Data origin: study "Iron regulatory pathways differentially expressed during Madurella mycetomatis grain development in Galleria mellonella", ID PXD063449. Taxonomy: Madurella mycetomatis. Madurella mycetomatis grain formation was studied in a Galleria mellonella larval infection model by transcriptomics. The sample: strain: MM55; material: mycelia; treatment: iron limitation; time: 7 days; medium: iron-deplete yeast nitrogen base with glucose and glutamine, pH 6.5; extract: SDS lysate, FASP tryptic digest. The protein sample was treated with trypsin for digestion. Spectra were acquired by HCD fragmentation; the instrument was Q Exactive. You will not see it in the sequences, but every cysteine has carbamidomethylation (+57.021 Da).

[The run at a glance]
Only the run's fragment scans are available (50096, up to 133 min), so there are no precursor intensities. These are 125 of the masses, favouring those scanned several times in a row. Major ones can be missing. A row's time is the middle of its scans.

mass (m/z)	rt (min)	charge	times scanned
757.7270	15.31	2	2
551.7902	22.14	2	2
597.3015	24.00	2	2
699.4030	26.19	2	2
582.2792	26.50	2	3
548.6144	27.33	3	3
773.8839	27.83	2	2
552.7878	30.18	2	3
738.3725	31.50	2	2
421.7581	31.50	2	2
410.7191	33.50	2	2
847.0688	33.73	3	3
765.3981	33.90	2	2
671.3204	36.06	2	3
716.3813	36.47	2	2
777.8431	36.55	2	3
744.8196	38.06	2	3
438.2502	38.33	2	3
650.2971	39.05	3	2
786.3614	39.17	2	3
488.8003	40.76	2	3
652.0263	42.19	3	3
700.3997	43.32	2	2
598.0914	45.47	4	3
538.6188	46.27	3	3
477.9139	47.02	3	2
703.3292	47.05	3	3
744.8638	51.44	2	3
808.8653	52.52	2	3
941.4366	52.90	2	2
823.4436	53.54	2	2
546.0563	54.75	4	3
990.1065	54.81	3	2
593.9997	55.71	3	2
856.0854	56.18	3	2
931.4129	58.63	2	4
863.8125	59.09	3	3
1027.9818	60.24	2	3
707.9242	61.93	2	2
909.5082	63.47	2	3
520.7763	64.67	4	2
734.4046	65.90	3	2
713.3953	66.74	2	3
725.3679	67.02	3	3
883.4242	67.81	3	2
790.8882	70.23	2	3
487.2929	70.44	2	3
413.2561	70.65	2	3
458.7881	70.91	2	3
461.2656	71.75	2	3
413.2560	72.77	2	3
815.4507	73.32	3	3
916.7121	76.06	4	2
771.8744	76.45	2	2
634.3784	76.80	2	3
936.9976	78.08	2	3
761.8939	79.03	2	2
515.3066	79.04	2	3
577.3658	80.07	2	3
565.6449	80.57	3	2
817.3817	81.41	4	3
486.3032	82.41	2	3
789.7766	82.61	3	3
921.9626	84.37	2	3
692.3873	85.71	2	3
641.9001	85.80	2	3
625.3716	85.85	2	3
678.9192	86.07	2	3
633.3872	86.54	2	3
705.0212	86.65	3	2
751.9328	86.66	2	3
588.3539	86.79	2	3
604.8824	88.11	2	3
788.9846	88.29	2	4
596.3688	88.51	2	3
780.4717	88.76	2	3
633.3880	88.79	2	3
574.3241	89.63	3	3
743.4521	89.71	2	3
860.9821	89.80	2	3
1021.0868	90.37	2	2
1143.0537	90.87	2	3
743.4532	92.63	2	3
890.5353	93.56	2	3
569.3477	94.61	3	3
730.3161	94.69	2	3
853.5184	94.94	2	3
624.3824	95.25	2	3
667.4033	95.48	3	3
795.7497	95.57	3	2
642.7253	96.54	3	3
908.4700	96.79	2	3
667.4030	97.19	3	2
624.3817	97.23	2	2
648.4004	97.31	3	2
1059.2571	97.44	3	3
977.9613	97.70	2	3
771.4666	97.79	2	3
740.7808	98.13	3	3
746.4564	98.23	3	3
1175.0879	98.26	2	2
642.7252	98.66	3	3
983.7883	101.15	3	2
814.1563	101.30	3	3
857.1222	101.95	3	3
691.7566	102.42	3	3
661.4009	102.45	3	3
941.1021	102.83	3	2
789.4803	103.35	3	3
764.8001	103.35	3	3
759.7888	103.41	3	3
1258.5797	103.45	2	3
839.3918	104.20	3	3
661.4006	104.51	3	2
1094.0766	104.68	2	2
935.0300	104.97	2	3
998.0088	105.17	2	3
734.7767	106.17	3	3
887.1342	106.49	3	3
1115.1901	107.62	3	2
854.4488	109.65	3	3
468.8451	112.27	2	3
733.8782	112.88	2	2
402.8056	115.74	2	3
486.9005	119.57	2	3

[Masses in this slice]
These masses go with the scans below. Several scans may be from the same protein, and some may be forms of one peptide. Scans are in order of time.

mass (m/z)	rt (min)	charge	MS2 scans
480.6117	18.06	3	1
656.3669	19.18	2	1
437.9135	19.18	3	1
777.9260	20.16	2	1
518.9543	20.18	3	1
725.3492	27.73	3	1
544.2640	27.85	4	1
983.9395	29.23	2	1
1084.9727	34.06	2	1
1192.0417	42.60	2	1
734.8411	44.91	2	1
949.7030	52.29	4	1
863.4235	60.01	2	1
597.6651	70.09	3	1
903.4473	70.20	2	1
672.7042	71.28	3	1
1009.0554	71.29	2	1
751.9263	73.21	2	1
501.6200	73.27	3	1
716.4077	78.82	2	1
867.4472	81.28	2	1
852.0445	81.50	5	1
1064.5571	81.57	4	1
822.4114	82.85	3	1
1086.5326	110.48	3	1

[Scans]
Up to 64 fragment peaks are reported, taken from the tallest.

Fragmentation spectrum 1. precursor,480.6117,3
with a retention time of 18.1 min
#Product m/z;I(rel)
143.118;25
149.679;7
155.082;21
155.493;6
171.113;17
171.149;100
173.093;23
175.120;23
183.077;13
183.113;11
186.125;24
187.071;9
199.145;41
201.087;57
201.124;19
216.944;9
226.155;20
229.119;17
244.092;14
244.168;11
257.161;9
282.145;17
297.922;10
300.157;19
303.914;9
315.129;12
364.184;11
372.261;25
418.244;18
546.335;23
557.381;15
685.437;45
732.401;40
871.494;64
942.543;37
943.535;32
Leading candidate: VVEAVAGEGAGKPKK (confidence 90%)
Labelled peaks: a2 (171.149); b2 (199.145); int GEG (244.092); int AGK (257.161); int VEA-H2O (282.145); int VEA (300.157); int AGEG (315.129); y3 (372.261); y5 (557.381); y7 (685.437); y9 (871.494); y10 (942.543)

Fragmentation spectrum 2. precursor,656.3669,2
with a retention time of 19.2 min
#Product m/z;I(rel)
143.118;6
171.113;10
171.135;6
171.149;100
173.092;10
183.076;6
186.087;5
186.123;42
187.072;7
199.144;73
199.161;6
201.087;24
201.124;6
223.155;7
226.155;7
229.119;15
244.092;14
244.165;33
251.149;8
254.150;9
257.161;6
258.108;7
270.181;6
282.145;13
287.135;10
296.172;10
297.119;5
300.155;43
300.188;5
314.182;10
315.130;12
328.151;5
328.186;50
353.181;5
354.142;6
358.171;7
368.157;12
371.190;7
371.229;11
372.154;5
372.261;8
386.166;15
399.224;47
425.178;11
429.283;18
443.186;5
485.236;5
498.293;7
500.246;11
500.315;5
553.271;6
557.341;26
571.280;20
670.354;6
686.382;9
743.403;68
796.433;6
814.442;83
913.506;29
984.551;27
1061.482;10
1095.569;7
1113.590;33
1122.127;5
Relative to scan 1, the neutral mass is about 128.09 Da lighter. Shared peaks include that scan's b2. Moved by the same mass: scan 1's y3 to 244.165 (y2 here), y5 to 429.283 (y4 here), y7 to 557.341 (y6 here), y9 to 743.403 (y8 here), y10 to 814.442 (y9 here).
Leading candidate: VVEAVAGEGAGKPK (confidence 99%)
Labelled peaks: int AV-CO (143.118); int AV (171.113); a2 (171.149); int EA-CO (173.092); int EA-H2O (183.076); int GAG (186.087); int GK (186.123); int GE (187.072); b2 (199.144); int EA (201.087); int VE-CO (201.124); y2-H2O (226.155); int VE (229.119); int GEG (244.092); y2 (244.165); int AGK (257.161); int AGE (258.108); int VEA-H2O (282.145); int VEA (300.155); a3 (300.188); int GAGK (314.182); int AGEG (315.130); b3 (328.186); int EAVA (371.190); a4 (371.229); y3 (372.261); b4 (399.224); y4 (429.283); b5 (498.293); y5 (500.315); y6 (557.341); y7 (686.382); y8 (743.403); y9-H2O (796.433); y9 (814.442); y10 (913.506); y11 (984.551); y12-H2O (1095.569); y12 (1113.590)

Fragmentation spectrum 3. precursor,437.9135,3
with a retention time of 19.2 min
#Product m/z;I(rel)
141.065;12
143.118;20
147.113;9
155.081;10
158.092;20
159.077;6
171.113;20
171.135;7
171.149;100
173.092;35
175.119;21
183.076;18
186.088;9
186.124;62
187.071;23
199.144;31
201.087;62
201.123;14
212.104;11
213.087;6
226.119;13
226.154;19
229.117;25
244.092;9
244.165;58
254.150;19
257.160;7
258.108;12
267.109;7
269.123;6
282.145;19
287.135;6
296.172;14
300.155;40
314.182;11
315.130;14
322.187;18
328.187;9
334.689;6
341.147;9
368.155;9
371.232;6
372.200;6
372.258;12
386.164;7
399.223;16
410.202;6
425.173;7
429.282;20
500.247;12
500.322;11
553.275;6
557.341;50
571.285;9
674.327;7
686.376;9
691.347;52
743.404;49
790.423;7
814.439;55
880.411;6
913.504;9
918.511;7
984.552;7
The same neutral mass as scan 2, at another charge and at about the same time. The peaks in common include that scan's y4, y5, y6, y7, y8, y9, y10 and y11.
Leading candidate: VVEAVAGEGAGKPK (confidence 99%)
Labelled peaks: y1 (147.113); a2 (171.149); int GAG (186.088); b2 (199.144); y2-H2O (226.154); int GEG (244.092); y2 (244.165); int AGK (257.160); int AGE (258.108); int VEA-H2O (282.145); int VEA (300.155); int GAGK (314.182); int AGEG (315.130); b3 (328.187); y7-H2O++ (334.689); y3 (372.258); b4 (399.223); y4 (429.282); y5 (500.322); y6 (557.341); y7 (686.376); y8 (743.404); y9 (814.439); y10 (913.504); y11 (984.552)

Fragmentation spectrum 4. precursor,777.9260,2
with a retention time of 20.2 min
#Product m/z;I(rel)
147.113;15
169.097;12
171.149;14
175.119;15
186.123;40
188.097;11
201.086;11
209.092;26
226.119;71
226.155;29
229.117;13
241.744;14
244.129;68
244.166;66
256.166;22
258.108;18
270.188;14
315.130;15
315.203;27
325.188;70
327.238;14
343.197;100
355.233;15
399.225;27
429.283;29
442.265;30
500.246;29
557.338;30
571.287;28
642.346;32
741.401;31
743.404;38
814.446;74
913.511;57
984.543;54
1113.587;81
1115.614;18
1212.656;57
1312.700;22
Compared with scan 2, the neutral mass is about 243.12 Da heavier. Recurring here: that scan's y2, y4, y6, y8, y9, y10, y11 and y12. Moved by the same mass: scan 2's b2 to 442.265 (b4 here), b4 to 642.346 (b6 here).
Leading candidate: DKVVEAVAGEGAGKPK (confidence 99%)
Labelled peaks: y1 (147.113); int GK (186.123); int EA (201.086); b2-H2O (226.119); y2-H2O (226.155); int VE (229.117); b2 (244.129); y2 (244.166); int AGE (258.108); int AGEG (315.130); a3 (315.203); b3-H2O (325.188); int KVV (327.238); b3 (343.197); y3-NH3 (355.233); int VVEA (399.225); y4 (429.283); b4 (442.265); y6 (557.338); b6 (642.346); y8 (743.404); y9 (814.446); y10 (913.511); y11 (984.543); y12 (1113.587); y13 (1212.656)

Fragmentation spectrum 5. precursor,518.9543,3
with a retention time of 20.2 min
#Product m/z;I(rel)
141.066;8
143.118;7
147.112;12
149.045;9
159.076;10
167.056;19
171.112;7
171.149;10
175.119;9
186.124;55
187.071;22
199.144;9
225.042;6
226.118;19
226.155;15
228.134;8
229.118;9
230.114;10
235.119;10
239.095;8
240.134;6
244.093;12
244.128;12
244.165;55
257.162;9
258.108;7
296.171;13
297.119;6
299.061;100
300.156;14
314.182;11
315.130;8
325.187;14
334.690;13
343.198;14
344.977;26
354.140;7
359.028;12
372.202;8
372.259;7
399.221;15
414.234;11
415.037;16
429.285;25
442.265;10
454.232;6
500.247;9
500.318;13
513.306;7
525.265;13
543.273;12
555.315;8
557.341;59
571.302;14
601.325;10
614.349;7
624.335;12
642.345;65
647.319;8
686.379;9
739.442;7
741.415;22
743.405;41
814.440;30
The same neutral mass as scan 4, at another charge and at about the same time. Shared peaks include that scan's b4, b6, y1, y2, y4, y6, y8 and y9.
Leading candidate: DKVVEAVAGEGAGKPK (confidence 99%)
Labelled peaks: int AV-CO (143.118); y1 (147.112); int GE-CO (159.076); int AV (171.112); int VV-CO (171.149); int GK (186.124); int GE (187.071); int VV (199.144); b2-H2O (226.118); y2-H2O (226.155); int VAG (228.134); int VE (229.118); int GEG (244.093); b2 (244.128); y2 (244.165); int AGK (257.162); int AGE (258.108); int VEA (300.156); int GAGK (314.182); int AGEG (315.130); b3-H2O (325.187); y7-H2O++ (334.690); b3 (343.198); y8++ (372.202); y3 (372.259); int VVEA (399.221); y4 (429.285); b4 (442.265); y5 (500.318); y6 (557.341); b5 (571.302); a6 (614.349); b6-H2O (624.335); b6 (642.345); y7 (686.379); b7 (741.415); y8 (743.405); y9 (814.440)

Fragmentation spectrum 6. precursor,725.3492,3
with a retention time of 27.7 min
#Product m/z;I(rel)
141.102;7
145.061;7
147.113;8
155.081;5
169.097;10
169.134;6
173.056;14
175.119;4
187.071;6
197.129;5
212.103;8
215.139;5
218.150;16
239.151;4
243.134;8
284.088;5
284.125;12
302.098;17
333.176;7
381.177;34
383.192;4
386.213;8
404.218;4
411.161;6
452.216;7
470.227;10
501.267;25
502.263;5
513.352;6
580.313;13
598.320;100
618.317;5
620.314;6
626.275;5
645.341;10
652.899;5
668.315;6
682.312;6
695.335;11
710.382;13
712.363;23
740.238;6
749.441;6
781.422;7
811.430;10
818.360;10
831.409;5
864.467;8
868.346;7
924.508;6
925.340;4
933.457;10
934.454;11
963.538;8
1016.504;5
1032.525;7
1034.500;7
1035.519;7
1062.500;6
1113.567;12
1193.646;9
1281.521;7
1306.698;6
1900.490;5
Leading candidate: DGEADDHKGPVELVNPPADAK (confidence 99%)
Labelled peaks: int PA-CO (141.102); a2 (145.061); y1 (147.113); int GP (155.081); int PA (169.097); int PV-CO (169.134); b2 (173.056); int GE (187.071); int PV (197.129); int NP (212.103); int EL-CO (215.139); y2 (218.150); int EL (243.134); b3-H2O (284.088); int PAD (284.125); b3 (302.098); y3 (333.176); int PPAD (381.177); int GPVE (383.192); y4 (404.218); int PPADA (452.216); y5 (501.267); y6-H2O (580.313); y6 (598.320); y13-NH3++ (645.341); b13++ (682.312); y7-NH3 (695.335); y7 (712.363); y8 (811.430); b8 (868.346); y9 (924.508); y13 (1306.698)

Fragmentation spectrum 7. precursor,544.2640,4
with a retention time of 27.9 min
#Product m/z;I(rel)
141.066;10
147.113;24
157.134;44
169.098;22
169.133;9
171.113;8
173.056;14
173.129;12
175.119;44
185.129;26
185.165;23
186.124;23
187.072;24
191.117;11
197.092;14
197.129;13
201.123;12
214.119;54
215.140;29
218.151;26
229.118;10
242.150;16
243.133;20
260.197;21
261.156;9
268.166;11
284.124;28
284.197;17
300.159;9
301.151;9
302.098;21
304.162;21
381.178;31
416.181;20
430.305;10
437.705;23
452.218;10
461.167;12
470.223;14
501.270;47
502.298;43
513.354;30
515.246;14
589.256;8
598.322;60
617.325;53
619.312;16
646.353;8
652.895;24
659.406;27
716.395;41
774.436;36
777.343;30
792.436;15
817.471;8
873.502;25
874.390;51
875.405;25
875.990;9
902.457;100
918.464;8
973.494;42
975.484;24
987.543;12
The same neutral mass as scan 6, at another charge and at about the same time. Recurring here: scan 6's b2, b3, y1, y2, y5 and y6.
Leading candidate: DGEADDHKGPVELVNPPADAK (confidence 90%)
Labelled peaks: y1 (147.113); b2 (173.056); y2-NH3 (201.123); y2 (218.151); b3 (302.098); y5 (501.270); y6 (598.322)

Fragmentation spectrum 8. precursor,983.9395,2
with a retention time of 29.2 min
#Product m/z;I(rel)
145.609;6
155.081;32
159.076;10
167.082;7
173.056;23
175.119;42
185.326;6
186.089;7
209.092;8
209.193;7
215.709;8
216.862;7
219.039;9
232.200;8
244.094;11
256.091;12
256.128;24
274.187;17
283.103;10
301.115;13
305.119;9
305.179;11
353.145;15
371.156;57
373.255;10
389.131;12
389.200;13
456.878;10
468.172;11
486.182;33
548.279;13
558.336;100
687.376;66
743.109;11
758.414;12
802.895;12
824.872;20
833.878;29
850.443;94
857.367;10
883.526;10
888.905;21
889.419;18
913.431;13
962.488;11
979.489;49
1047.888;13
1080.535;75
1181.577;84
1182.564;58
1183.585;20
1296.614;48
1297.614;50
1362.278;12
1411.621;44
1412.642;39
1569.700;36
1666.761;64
Leading candidate: GDQPGTDDTTEYEGQVVR (confidence 99%)
Labelled peaks: int PG (155.081); int GT (159.076); b2 (173.056); y1 (175.119); int GQ (186.089); int DQ (244.094); int PGT (256.128); y2 (274.187); b3-H2O (283.103); b3 (301.115); int PGTD (371.156); y3 (373.255); int GTDD (389.131); int PGTDD (486.182); y5 (558.336); y6 (687.376); y15-H2O++ (824.872); y15++ (833.878); y7 (850.443); y16-H2O++ (888.905); y8 (979.489); y9 (1080.535); y10 (1181.577); y11 (1296.614); y11 13C (1297.614); y12 (1411.621); y14 (1569.700); y15 (1666.761)

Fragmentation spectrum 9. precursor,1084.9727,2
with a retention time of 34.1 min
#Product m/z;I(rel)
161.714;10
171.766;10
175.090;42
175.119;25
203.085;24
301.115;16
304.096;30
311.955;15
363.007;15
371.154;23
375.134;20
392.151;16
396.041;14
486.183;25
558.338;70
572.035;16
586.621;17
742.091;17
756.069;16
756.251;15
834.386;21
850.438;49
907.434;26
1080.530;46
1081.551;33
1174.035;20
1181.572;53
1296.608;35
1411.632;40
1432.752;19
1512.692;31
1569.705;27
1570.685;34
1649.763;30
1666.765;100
Relative to scan 8, this peptide measures about 202.07 Da heavier. Shared peaks include scan 8's y5, y7, y9, y10, y11, y12, y14 and y15.
Leading candidate: AMGDQPGTDDTTEYEGQVVR (confidence 99%)
Labelled peaks: a2 (175.090); y1 (175.119); b2 (203.085); int GDQ (301.115); int MGD (304.096); int PGTD (371.154); b4 (375.134); int PGTDD (486.183); y5 (558.338); y7 (850.438); y9 (1080.530); y10 (1181.572); y11 (1296.608); y12 (1411.632); y13 (1512.692); y14 (1569.705); y15 (1666.765)

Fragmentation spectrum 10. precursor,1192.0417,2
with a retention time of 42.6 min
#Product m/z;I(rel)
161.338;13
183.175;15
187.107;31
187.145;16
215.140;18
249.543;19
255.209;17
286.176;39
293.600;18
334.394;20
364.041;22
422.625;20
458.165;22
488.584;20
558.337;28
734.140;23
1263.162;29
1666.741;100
Leading candidate: TIAMGDQPGTDDTTEYEGQVVR (confidence 60%); else none of these (confidence 40%)
Labelled peaks: a2 (187.145); b2 (215.140); b3 (286.176); y5 (558.337); y15 (1666.741)

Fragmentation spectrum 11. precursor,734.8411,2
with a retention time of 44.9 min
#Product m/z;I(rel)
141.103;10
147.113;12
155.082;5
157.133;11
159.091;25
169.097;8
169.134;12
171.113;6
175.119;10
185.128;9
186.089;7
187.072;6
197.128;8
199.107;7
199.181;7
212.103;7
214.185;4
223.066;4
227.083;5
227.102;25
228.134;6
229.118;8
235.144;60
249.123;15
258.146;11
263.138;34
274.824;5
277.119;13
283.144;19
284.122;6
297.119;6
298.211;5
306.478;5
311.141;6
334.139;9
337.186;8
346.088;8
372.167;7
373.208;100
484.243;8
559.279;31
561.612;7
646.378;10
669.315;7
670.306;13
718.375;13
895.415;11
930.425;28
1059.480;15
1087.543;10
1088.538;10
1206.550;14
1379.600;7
Leading candidate: VYFEGWQGEPEK (confidence 99%)
Labelled peaks: y1 (147.113); imm(W) (159.091); int QG (186.089); int EG (187.072); int EP-CO (199.107); int EP (227.102); a2 (235.144); int FE-CO (249.123); y2-H2O (258.146); b2 (263.138); int FE (277.119); int YF-CO (283.144); int GEP (284.122); int YF (311.141); int FEG (334.139); int GWQ (372.167); y3 (373.208); y4-H2O (484.243); y5 (559.279); y6-H2O (669.315); y6-NH3 (670.306); y8 (930.425); y9 (1059.480); y10 (1206.550)

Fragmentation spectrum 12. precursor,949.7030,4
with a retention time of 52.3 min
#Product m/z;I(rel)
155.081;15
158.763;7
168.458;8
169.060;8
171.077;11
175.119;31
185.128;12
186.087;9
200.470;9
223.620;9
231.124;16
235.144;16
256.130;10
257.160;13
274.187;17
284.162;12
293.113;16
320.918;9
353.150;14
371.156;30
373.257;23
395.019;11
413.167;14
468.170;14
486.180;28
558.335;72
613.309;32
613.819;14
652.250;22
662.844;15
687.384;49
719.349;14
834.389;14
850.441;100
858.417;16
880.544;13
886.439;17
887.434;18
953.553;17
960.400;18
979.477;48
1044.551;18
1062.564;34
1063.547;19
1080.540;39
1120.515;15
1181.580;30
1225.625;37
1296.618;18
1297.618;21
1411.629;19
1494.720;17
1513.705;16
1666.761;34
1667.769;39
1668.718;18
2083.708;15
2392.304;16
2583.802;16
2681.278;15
Leading candidate: AIKHPEADSLYVSTIAMGDQPGTDDTTEYEGQVVR with an M+2 precursor (confidence 90%)
Labelled peaks: int PG (155.081); y1 (175.119); b2 (185.128); int GQ (186.087); int PGT (256.130); y2-NH3 (257.160); y2 (274.187); int EY (293.113); int PGTD (371.156); y3 (373.257); int PEAD (413.167); int PGTDD (486.180); y5 (558.335); b11++ (613.309); b12++ (662.844); y6 (687.384); y7 (850.441); y8 (979.477); b10-H2O (1044.551); b10 (1062.564); y9 (1080.540); y10 (1181.580); b11 (1225.625); y11 (1296.618); y11 13C (1297.618); y12 (1411.629); y15 (1666.761); y15 13C (1667.769)

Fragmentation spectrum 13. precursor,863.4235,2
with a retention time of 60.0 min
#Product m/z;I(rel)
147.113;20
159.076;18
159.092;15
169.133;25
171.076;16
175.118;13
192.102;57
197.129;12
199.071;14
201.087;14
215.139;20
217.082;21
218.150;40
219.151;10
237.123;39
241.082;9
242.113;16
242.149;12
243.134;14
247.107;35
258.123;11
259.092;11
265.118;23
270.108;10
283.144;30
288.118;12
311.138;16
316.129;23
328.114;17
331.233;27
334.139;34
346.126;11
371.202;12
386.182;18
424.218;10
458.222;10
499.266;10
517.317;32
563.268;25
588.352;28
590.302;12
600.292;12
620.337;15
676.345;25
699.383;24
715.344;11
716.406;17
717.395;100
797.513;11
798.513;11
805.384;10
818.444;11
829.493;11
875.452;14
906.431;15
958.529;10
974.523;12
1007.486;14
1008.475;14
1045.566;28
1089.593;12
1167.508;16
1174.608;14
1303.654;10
Leading candidate: YTSAEESEIQAWIAK (confidence 99%)
Labelled peaks: y1 (147.113); imm(W) (159.092); y2 (218.150); a2 (237.123); b2-H2O (247.107); b2 (265.118); int SAE-H2O (270.108); int SAE (288.118); int EES-H2O (328.114); y3 (331.233); b3-H2O (334.139); int EES (346.126); int QAW (386.182); int SEIQ (458.222); int IQAW (499.266); y4 (517.317); y5 (588.352); y6-NH3 (699.383); y6 (716.406); y7 (829.493); y8 (958.529); y9 (1045.566); y10 (1174.608); y11 (1303.654)

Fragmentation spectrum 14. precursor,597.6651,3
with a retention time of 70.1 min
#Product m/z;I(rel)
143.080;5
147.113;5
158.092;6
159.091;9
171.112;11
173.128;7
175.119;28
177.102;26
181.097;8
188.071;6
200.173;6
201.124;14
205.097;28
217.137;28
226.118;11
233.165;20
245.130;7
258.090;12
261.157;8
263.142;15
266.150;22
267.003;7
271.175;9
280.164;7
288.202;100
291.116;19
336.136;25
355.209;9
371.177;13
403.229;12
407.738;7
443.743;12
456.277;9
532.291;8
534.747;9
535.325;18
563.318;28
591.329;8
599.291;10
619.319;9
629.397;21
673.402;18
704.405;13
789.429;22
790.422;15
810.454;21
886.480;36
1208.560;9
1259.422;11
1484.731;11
Leading candidate: AAPPAPTVLSPCLIDLR (confidence 90%)
Labelled peaks: b2 (143.080); y1-NH3 (158.092); y1 (175.119); int APP (266.150); y2-NH3 (271.175); y2 (288.202); int PCL (371.177); y3 (403.229); y7++ (443.743); int PPAPTV (563.318); y5 (629.397); y6 (789.429); y7 (886.480)

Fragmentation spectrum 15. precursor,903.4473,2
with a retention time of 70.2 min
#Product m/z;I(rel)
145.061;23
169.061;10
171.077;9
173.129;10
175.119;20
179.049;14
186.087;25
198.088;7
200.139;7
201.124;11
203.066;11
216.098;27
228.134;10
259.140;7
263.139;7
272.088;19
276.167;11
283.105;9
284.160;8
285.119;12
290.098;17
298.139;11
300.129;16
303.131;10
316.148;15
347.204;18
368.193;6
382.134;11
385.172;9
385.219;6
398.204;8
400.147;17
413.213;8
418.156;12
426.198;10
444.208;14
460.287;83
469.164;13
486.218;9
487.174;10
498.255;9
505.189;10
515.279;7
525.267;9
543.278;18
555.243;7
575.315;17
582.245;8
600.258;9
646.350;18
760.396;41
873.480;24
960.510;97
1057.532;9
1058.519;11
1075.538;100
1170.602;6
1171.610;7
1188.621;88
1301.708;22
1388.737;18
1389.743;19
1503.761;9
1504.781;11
Leading candidate: SGASDSLLDSLNADLATR (confidence 99%)
Labelled peaks: b2 (145.061); int SL-CO (173.129); y1 (175.119); int NA (186.087); b3-H2O (198.088); int LN-CO (200.139); int SL (201.124); int SD (203.066); b3 (216.098); int LN (228.134); y2-NH3 (259.140); int SDS-H2O (272.088); y2 (276.167); b4-H2O (285.119); int SDS (290.098); int DSL-H2O (298.139); b4 (303.131); int DSL (316.148); y3 (347.204); b5-H2O (400.147); b5 (418.156); y4 (460.287); b6-H2O (487.174); b6 (505.189); y5 (575.315); b7-H2O (600.258); y6 (646.350); y7 (760.396); y8 (873.480); y9 (960.510); y10-H2O (1057.532); y10-NH3 (1058.519); y10 (1075.538); y11-H2O (1170.602); y11-H2O 13C (1171.610); y11 (1188.621); y12 (1301.708); y13 (1388.737); y13 13C (1389.743); y14 (1503.761)

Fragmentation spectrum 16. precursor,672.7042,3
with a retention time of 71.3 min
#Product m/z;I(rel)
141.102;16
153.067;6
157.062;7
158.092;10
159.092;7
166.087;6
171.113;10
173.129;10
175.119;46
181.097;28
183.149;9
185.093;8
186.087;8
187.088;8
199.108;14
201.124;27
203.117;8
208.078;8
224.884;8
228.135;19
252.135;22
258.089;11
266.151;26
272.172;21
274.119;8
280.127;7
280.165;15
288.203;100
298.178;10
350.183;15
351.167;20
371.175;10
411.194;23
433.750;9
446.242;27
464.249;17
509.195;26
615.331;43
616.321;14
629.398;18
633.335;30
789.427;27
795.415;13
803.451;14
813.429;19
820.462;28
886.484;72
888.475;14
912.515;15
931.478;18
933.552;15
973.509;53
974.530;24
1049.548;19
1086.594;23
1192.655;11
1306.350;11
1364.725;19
Compared with scan 14, the neutral mass is about 225.12 Da heavier. The peaks in common include that scan's y1, y2, y5, y6 and y7.
Leading candidate: QPAAPPAPTVLSPCLIDLR (confidence 90%)
Labelled peaks: y1-NH3 (158.092); int PT-CO (171.113); int TV-CO (173.129); y1 (175.119); int PT-H2O (181.097); int SP (185.093); int PT (199.108); int TV (201.124); int PC (258.089); int APP (266.151); int CL (274.119); b3-NH3 (280.127); int PTV-H2O (280.165); y2 (288.203); int PTV (298.178); b4-H2O (350.183); b4-NH3 (351.167); int PCL (371.175); int PPAPT (464.249); b7-H2O (615.331); y5 (629.398); b7 (633.335); y6 (789.427); b9-H2O (813.429); y7 (886.484); y8 (973.509); y9 (1086.594)

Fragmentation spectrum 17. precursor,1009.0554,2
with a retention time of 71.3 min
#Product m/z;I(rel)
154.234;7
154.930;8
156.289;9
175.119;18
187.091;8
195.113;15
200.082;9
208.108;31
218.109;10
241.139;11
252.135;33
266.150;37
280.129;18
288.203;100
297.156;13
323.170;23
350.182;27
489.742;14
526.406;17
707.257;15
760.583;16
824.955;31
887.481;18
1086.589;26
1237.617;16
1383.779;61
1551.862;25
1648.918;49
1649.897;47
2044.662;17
Leading candidate: QPAAPPAPTVLSPCLIDLR with an M+1 precursor (confidence 90%)
Labelled peaks: y1 (175.119); int PP (195.113); b2-H2O (208.108); int APP (266.150); b3-NH3 (280.129); y2 (288.203); b3 (297.156); b4-H2O (350.182); y15++ (824.955); y17-NH3++ (887.481); y9 (1086.589); y12 (1383.779); y14 (1551.862); y15 (1648.918)

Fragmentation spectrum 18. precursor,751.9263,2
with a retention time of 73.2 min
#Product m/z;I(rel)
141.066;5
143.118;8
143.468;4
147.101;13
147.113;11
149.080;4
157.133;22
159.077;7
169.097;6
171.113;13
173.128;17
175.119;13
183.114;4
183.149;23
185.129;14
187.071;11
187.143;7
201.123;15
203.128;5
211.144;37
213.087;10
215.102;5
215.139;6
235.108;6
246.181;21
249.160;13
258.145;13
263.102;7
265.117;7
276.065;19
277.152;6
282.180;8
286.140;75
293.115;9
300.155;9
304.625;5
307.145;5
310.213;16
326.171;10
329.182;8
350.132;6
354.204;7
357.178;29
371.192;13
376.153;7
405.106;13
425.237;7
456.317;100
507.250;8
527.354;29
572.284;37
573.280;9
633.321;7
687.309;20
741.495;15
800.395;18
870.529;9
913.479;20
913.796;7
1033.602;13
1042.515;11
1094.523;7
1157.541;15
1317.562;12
Leading candidate: ADVALYETLAPLVK (confidence 99%)
Labelled peaks: y1 (147.113); a2 (159.077); b2 (187.071); y2 (246.181); a3 (258.145); int LAP (282.180); b3 (286.140); int PLV (310.213); a4 (329.182); b4 (357.178); y4 (456.317); y5 (527.354); b6 (633.321); y7 (741.495); y8 (870.529); y9 (1033.602)

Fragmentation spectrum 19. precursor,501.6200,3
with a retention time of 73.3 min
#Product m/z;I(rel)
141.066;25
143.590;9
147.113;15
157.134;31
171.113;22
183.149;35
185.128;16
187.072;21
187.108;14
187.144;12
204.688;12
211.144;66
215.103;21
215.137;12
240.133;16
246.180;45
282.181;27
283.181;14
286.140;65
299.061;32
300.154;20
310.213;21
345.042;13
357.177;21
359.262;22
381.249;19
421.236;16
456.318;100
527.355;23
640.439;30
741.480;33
The same neutral mass as scan 18, in a different charge state and at about the same time. Shared peaks include that scan's b2, b3, b4, y1, y2, y4, y5 and y7.
Leading candidate: ADVALYETLAPLVK (confidence 99%)
Labelled peaks: y1 (147.113); int AL-CO (157.134); int VA (171.113); int PL-CO (183.149); int AL (185.128); b2 (187.072); int DV-CO (187.108); int TL-CO (187.144); int PL (211.144); int DV (215.103); int TL (215.137); y2 (246.180); int LAP (282.181); b3 (286.140); int PLV (310.213); b4 (357.177); y3 (359.262); int APLV (381.249); y4 (456.318); y5 (527.355); y6 (640.439); y7 (741.480)

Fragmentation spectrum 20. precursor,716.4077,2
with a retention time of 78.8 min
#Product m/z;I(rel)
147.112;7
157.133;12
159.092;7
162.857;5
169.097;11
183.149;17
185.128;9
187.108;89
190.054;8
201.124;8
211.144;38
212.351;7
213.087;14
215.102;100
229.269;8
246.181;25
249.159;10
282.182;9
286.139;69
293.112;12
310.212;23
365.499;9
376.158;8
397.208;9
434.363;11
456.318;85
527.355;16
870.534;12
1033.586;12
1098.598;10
Relative to scan 18, the neutral mass is about 71.04 Da lighter. The peaks in common include scan 18's y1, y2, y4, y5, y8 and y9. Moved by the same mass: scan 18's b3 to 215.102 (b2 here), b4 to 286.139 (b3 here).
Leading candidate: DVALYETLAPLVK (confidence 99%)
Labelled peaks: y1 (147.112); int AL-CO (157.133); int AP (169.097); int PL-CO (183.149); int AL (185.128); a2 (187.108); int PL (211.144); b2 (215.102); y2 (246.181); int LAP (282.182); b3 (286.139); int YE (293.112); int PLV (310.212); y4 (456.318); y5 (527.355); y8 (870.534); y9 (1033.586)

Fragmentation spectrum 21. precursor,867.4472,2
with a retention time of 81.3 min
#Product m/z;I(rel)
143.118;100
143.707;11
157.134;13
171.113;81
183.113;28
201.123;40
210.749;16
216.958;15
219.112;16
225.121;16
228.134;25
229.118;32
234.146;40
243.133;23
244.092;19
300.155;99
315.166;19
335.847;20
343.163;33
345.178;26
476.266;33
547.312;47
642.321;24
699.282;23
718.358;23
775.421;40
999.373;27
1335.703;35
Leading candidate: GLEVAFDAGVVEALESK (confidence 90%)
Labelled peaks: a2 (143.118); b2 (171.113); int EV-CO (201.123); int AF (219.112); int AGV (228.134); int EV (229.118); y2 (234.146); int LE (243.133); int DAG (244.092); b3 (300.155); int DAGV (343.163); y3-H2O (345.178); y4 (476.266); y5 (547.312); y7 (775.421); y13 (1335.703)

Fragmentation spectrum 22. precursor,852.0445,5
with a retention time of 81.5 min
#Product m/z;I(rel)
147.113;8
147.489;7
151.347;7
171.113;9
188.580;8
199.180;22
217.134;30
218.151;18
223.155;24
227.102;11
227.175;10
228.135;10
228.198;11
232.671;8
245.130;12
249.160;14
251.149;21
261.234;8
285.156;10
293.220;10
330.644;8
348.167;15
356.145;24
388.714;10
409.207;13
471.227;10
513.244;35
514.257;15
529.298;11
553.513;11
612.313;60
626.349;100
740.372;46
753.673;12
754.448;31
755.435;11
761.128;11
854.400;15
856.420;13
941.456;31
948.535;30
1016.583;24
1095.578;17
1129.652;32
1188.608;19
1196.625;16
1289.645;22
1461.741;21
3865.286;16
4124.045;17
Leading candidate: HIDFVQNSPFFGLNVADADKVQVNPEEILYVKPPVDAK with an M+3 precursor (confidence 70%); else HIDFVQNSPFFGLN[Deamidated]VADADKVQVNPEEILYVKPPVDAK with an M+2 precursor (confidence 10%); else HIDFVQNSPFFGLNVADADKVQVN[Deamidated]PEEILYVKPPVDAK with an M+2 precursor (confidence 5%); else none of these (confidence 15%)
The 1 Da shift has two readings: isotope or deamidation.
Labelled peaks (best match): y1 (147.113); int GL (171.113); int IL-CO (199.180); int PF-CO (217.134); y2 (218.151); a2 (223.155); int PE (227.102); int IL (227.175); int VQ (228.135); int PF (245.130); b2 (251.149); int GLN (285.156); b3-H2O (348.167); int PEE (356.145); int PPVD (409.207); b8++ (471.227); b4 (513.244); y5 (529.298); b5 (612.313); y6 (626.349); b6 (740.372); y7 (754.448); b8 (941.456); y9 (1016.583); y10 (1129.652)

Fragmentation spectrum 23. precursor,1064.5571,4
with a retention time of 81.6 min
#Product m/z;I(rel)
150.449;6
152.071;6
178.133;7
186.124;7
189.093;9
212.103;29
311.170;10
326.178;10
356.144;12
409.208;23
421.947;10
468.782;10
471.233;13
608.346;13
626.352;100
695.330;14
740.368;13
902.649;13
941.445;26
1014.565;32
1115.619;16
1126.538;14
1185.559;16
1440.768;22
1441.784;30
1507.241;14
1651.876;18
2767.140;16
Leading candidate: HIDFVQNSPFFGLNVADADKVQVNPEEILYVKPPVDAK with an M+2 precursor (confidence 60%); else none of these (confidence 40%)
Labelled peaks: int VNP (311.170); int PEE (356.144); int PPVD (409.208); b8++ (471.233); y6-H2O (608.346); y6 (626.352); b12++ (695.330); b6 (740.368); b8 (941.445); b10 (1185.559)

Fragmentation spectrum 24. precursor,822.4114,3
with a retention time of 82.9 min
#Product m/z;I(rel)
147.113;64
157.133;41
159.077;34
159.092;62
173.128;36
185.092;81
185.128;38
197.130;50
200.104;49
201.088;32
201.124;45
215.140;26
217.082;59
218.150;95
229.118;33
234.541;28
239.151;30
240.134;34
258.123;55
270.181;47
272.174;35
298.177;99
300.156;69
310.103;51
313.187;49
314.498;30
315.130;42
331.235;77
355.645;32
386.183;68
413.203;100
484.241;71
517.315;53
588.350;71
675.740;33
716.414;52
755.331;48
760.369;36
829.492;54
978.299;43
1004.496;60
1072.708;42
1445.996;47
Relative to scan 13, the neutral mass is about 739.38 Da heavier. Shared peaks include scan 13's y1, y2, y3, y4, y5, y6 and y7. Shifted by that mass: scan 13's b2 to 1004.496 (b9 here).
Leading candidate: [Acetyl]-AALDAQKYTSAEESEIQAWIAK (confidence 99%)
Labelled peaks: y1 (147.113); int AL-CO (157.133); int SA (159.077); imm(W) (159.092); b2 (185.092); int AL (185.128); int AQ (200.104); int AE (201.088); y2-NH3 (201.124); int ES (217.082); y2 (218.150); int LD (229.118); int AW (258.123); a3 (270.181); b3 (298.177); int ALD (300.156); int IQA (313.187); int DAQ (315.130); y3 (331.235); int QAW (386.183); b4 (413.203); b5 (484.241); y4 (517.315); y5 (588.350); y6 (716.414); y7 (829.492); b9 (1004.496)

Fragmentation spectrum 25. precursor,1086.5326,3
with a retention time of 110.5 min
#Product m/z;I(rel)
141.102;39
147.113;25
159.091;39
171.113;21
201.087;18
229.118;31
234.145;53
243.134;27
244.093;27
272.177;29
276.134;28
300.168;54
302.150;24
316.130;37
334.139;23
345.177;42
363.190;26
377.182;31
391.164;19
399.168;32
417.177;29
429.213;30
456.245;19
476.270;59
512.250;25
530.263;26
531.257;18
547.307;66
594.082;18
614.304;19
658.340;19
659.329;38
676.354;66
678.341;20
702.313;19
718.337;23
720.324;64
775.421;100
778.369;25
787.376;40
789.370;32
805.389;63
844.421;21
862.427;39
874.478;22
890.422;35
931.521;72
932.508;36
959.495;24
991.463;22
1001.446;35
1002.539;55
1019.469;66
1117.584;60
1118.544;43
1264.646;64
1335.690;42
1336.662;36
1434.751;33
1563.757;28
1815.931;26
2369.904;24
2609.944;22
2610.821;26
Relative to scan 21, this peptide measures about 1523.70 Da heavier. Shared peaks include scan 21's y2, y4, y5, y7 and y13.
Leading candidate: IWETFQPGFTTTDGLEVAFDAGVVEALESK (confidence 99%)
Labelled peaks: y1 (147.113); imm(W) (159.091); int GL (171.113); int EA (201.087); int EV (229.118); y2 (234.145); int LE (243.134); int DAG (244.093); a2 (272.177); int FQ (276.134); b2 (300.168); int PGF (302.150); int WE (316.130); int AFD (334.139); y3-H2O (345.177); y3 (363.190); int TFQ (377.182); int FDAG (391.164); int WET-H2O (399.168); int WET (417.177); b3 (429.213); y4 (476.270); b4-H2O (512.250); b4 (530.263); y5 (547.307); y6-H2O (658.340); b5-H2O (659.329); y6 (676.354); y7 (775.421); b6-H2O (787.376); b6 (805.389); y8 (874.478); y9 (931.521); y10 (1002.539); y11 (1117.584); y12 (1264.646); y13 (1335.690); y14 (1434.751); y29-H2O++ (1563.757)

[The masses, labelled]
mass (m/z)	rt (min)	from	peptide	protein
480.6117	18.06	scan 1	VVEAVAGEGAGKPKK	tRNA-aminoacylation cofactor ARC1 (A0A175VWC7)
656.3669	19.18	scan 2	VVEAVAGEGAGKPK	tRNA-aminoacylation cofactor ARC1 (A0A175VWC7)
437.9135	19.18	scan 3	VVEAVAGEGAGKPK	tRNA-aminoacylation cofactor ARC1 (A0A175VWC7)
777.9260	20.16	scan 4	DKVVEAVAGEGAGKPK	tRNA-aminoacylation cofactor ARC1 (A0A175VWC7)
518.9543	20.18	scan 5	DKVVEAVAGEGAGKPK	tRNA-aminoacylation cofactor ARC1 (A0A175VWC7)
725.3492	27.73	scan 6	DGEADDHKGPVELVNPPADAK	tRNA-aminoacylation cofactor ARC1 (A0A175VWC7)
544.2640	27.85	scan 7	DGEADDHKGPVELVNPPADAK	tRNA-aminoacylation cofactor ARC1 (A0A175VWC7)
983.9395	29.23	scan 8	GDQPGTDDTTEYEGQVVR	tRNA-aminoacylation cofactor ARC1 (A0A175VWC7)
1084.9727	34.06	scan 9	AMGDQPGTDDTTEYEGQVVR	tRNA-aminoacylation cofactor ARC1 (A0A175VWC7)
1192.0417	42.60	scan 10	TIAMGDQPGTDDTTEYEGQVVR (uncertain)	tRNA-aminoacylation cofactor ARC1 (A0A175VWC7), if the peptide is right
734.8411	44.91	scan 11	VYFEGWQGEPEK	tRNA-aminoacylation cofactor ARC1 (A0A175VWC7)
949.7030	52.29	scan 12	AIKHPEADSLYVSTIAMGDQPGTDDTTEYEGQVVR with an M+2 precursor	tRNA-aminoacylation cofactor ARC1 (A0A175VWC7)
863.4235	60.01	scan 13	YTSAEESEIQAWIAK	tRNA-aminoacylation cofactor ARC1 (A0A175VWC7)
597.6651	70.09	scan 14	AAPPAPTVLSPCLIDLR	tRNA-aminoacylation cofactor ARC1 (A0A175VWC7)
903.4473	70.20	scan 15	SGASDSLLDSLNADLATR	tRNA-aminoacylation cofactor ARC1 (A0A175VWC7)
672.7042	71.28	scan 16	QPAAPPAPTVLSPCLIDLR	tRNA-aminoacylation cofactor ARC1 (A0A175VWC7)
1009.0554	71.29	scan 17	QPAAPPAPTVLSPCLIDLR with an M+1 precursor	tRNA-aminoacylation cofactor ARC1 (A0A175VWC7)
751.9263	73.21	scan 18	ADVALYETLAPLVK	tRNA-aminoacylation cofactor ARC1 (A0A175VWC7)
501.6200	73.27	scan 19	ADVALYETLAPLVK	tRNA-aminoacylation cofactor ARC1 (A0A175VWC7)
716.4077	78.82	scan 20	DVALYETLAPLVK	tRNA-aminoacylation cofactor ARC1 (A0A175VWC7)
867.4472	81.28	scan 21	GLEVAFDAGVVEALESK	tRNA-aminoacylation cofactor ARC1 (A0A175VWC7)
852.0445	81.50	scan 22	HIDFVQNSPFFGLNVADADKVQVNPEEILYVKPPVDAK with an M+3 precursor (uncertain)	tRNA-aminoacylation cofactor ARC1 (A0A175VWC7)
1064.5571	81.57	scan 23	HIDFVQNSPFFGLNVADADKVQVNPEEILYVKPPVDAK with an M+2 precursor (uncertain)	tRNA-aminoacylation cofactor ARC1 (A0A175VWC7), if the peptide is right
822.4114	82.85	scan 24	[Acetyl]-AALDAQKYTSAEESEIQAWIAK	tRNA-aminoacylation cofactor ARC1 (A0A175VWC7)
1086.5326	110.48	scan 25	IWETFQPGFTTTDGLEVAFDAGVVEALESK	tRNA-aminoacylation cofactor ARC1 (A0A175VWC7)

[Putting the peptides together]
- Scans 1, 2, 3, 4, 5, 6, 7, 8, 9, 11, 12, 13, 14, 15, 16, 17, 18, 19, 20, 21, 22, 24 and 25: 18 peptides of tRNA-aminoacylation cofactor ARC1 (MMYC01_207337, A0A175VWC7). These scans cover residues 2-23, 29-46, 57-70, 89-126, 171-187, 199-217, 224-258, 307-327, 332-343 and 351-380 of its 405 residues. Scans 10 and 23 may belong here too.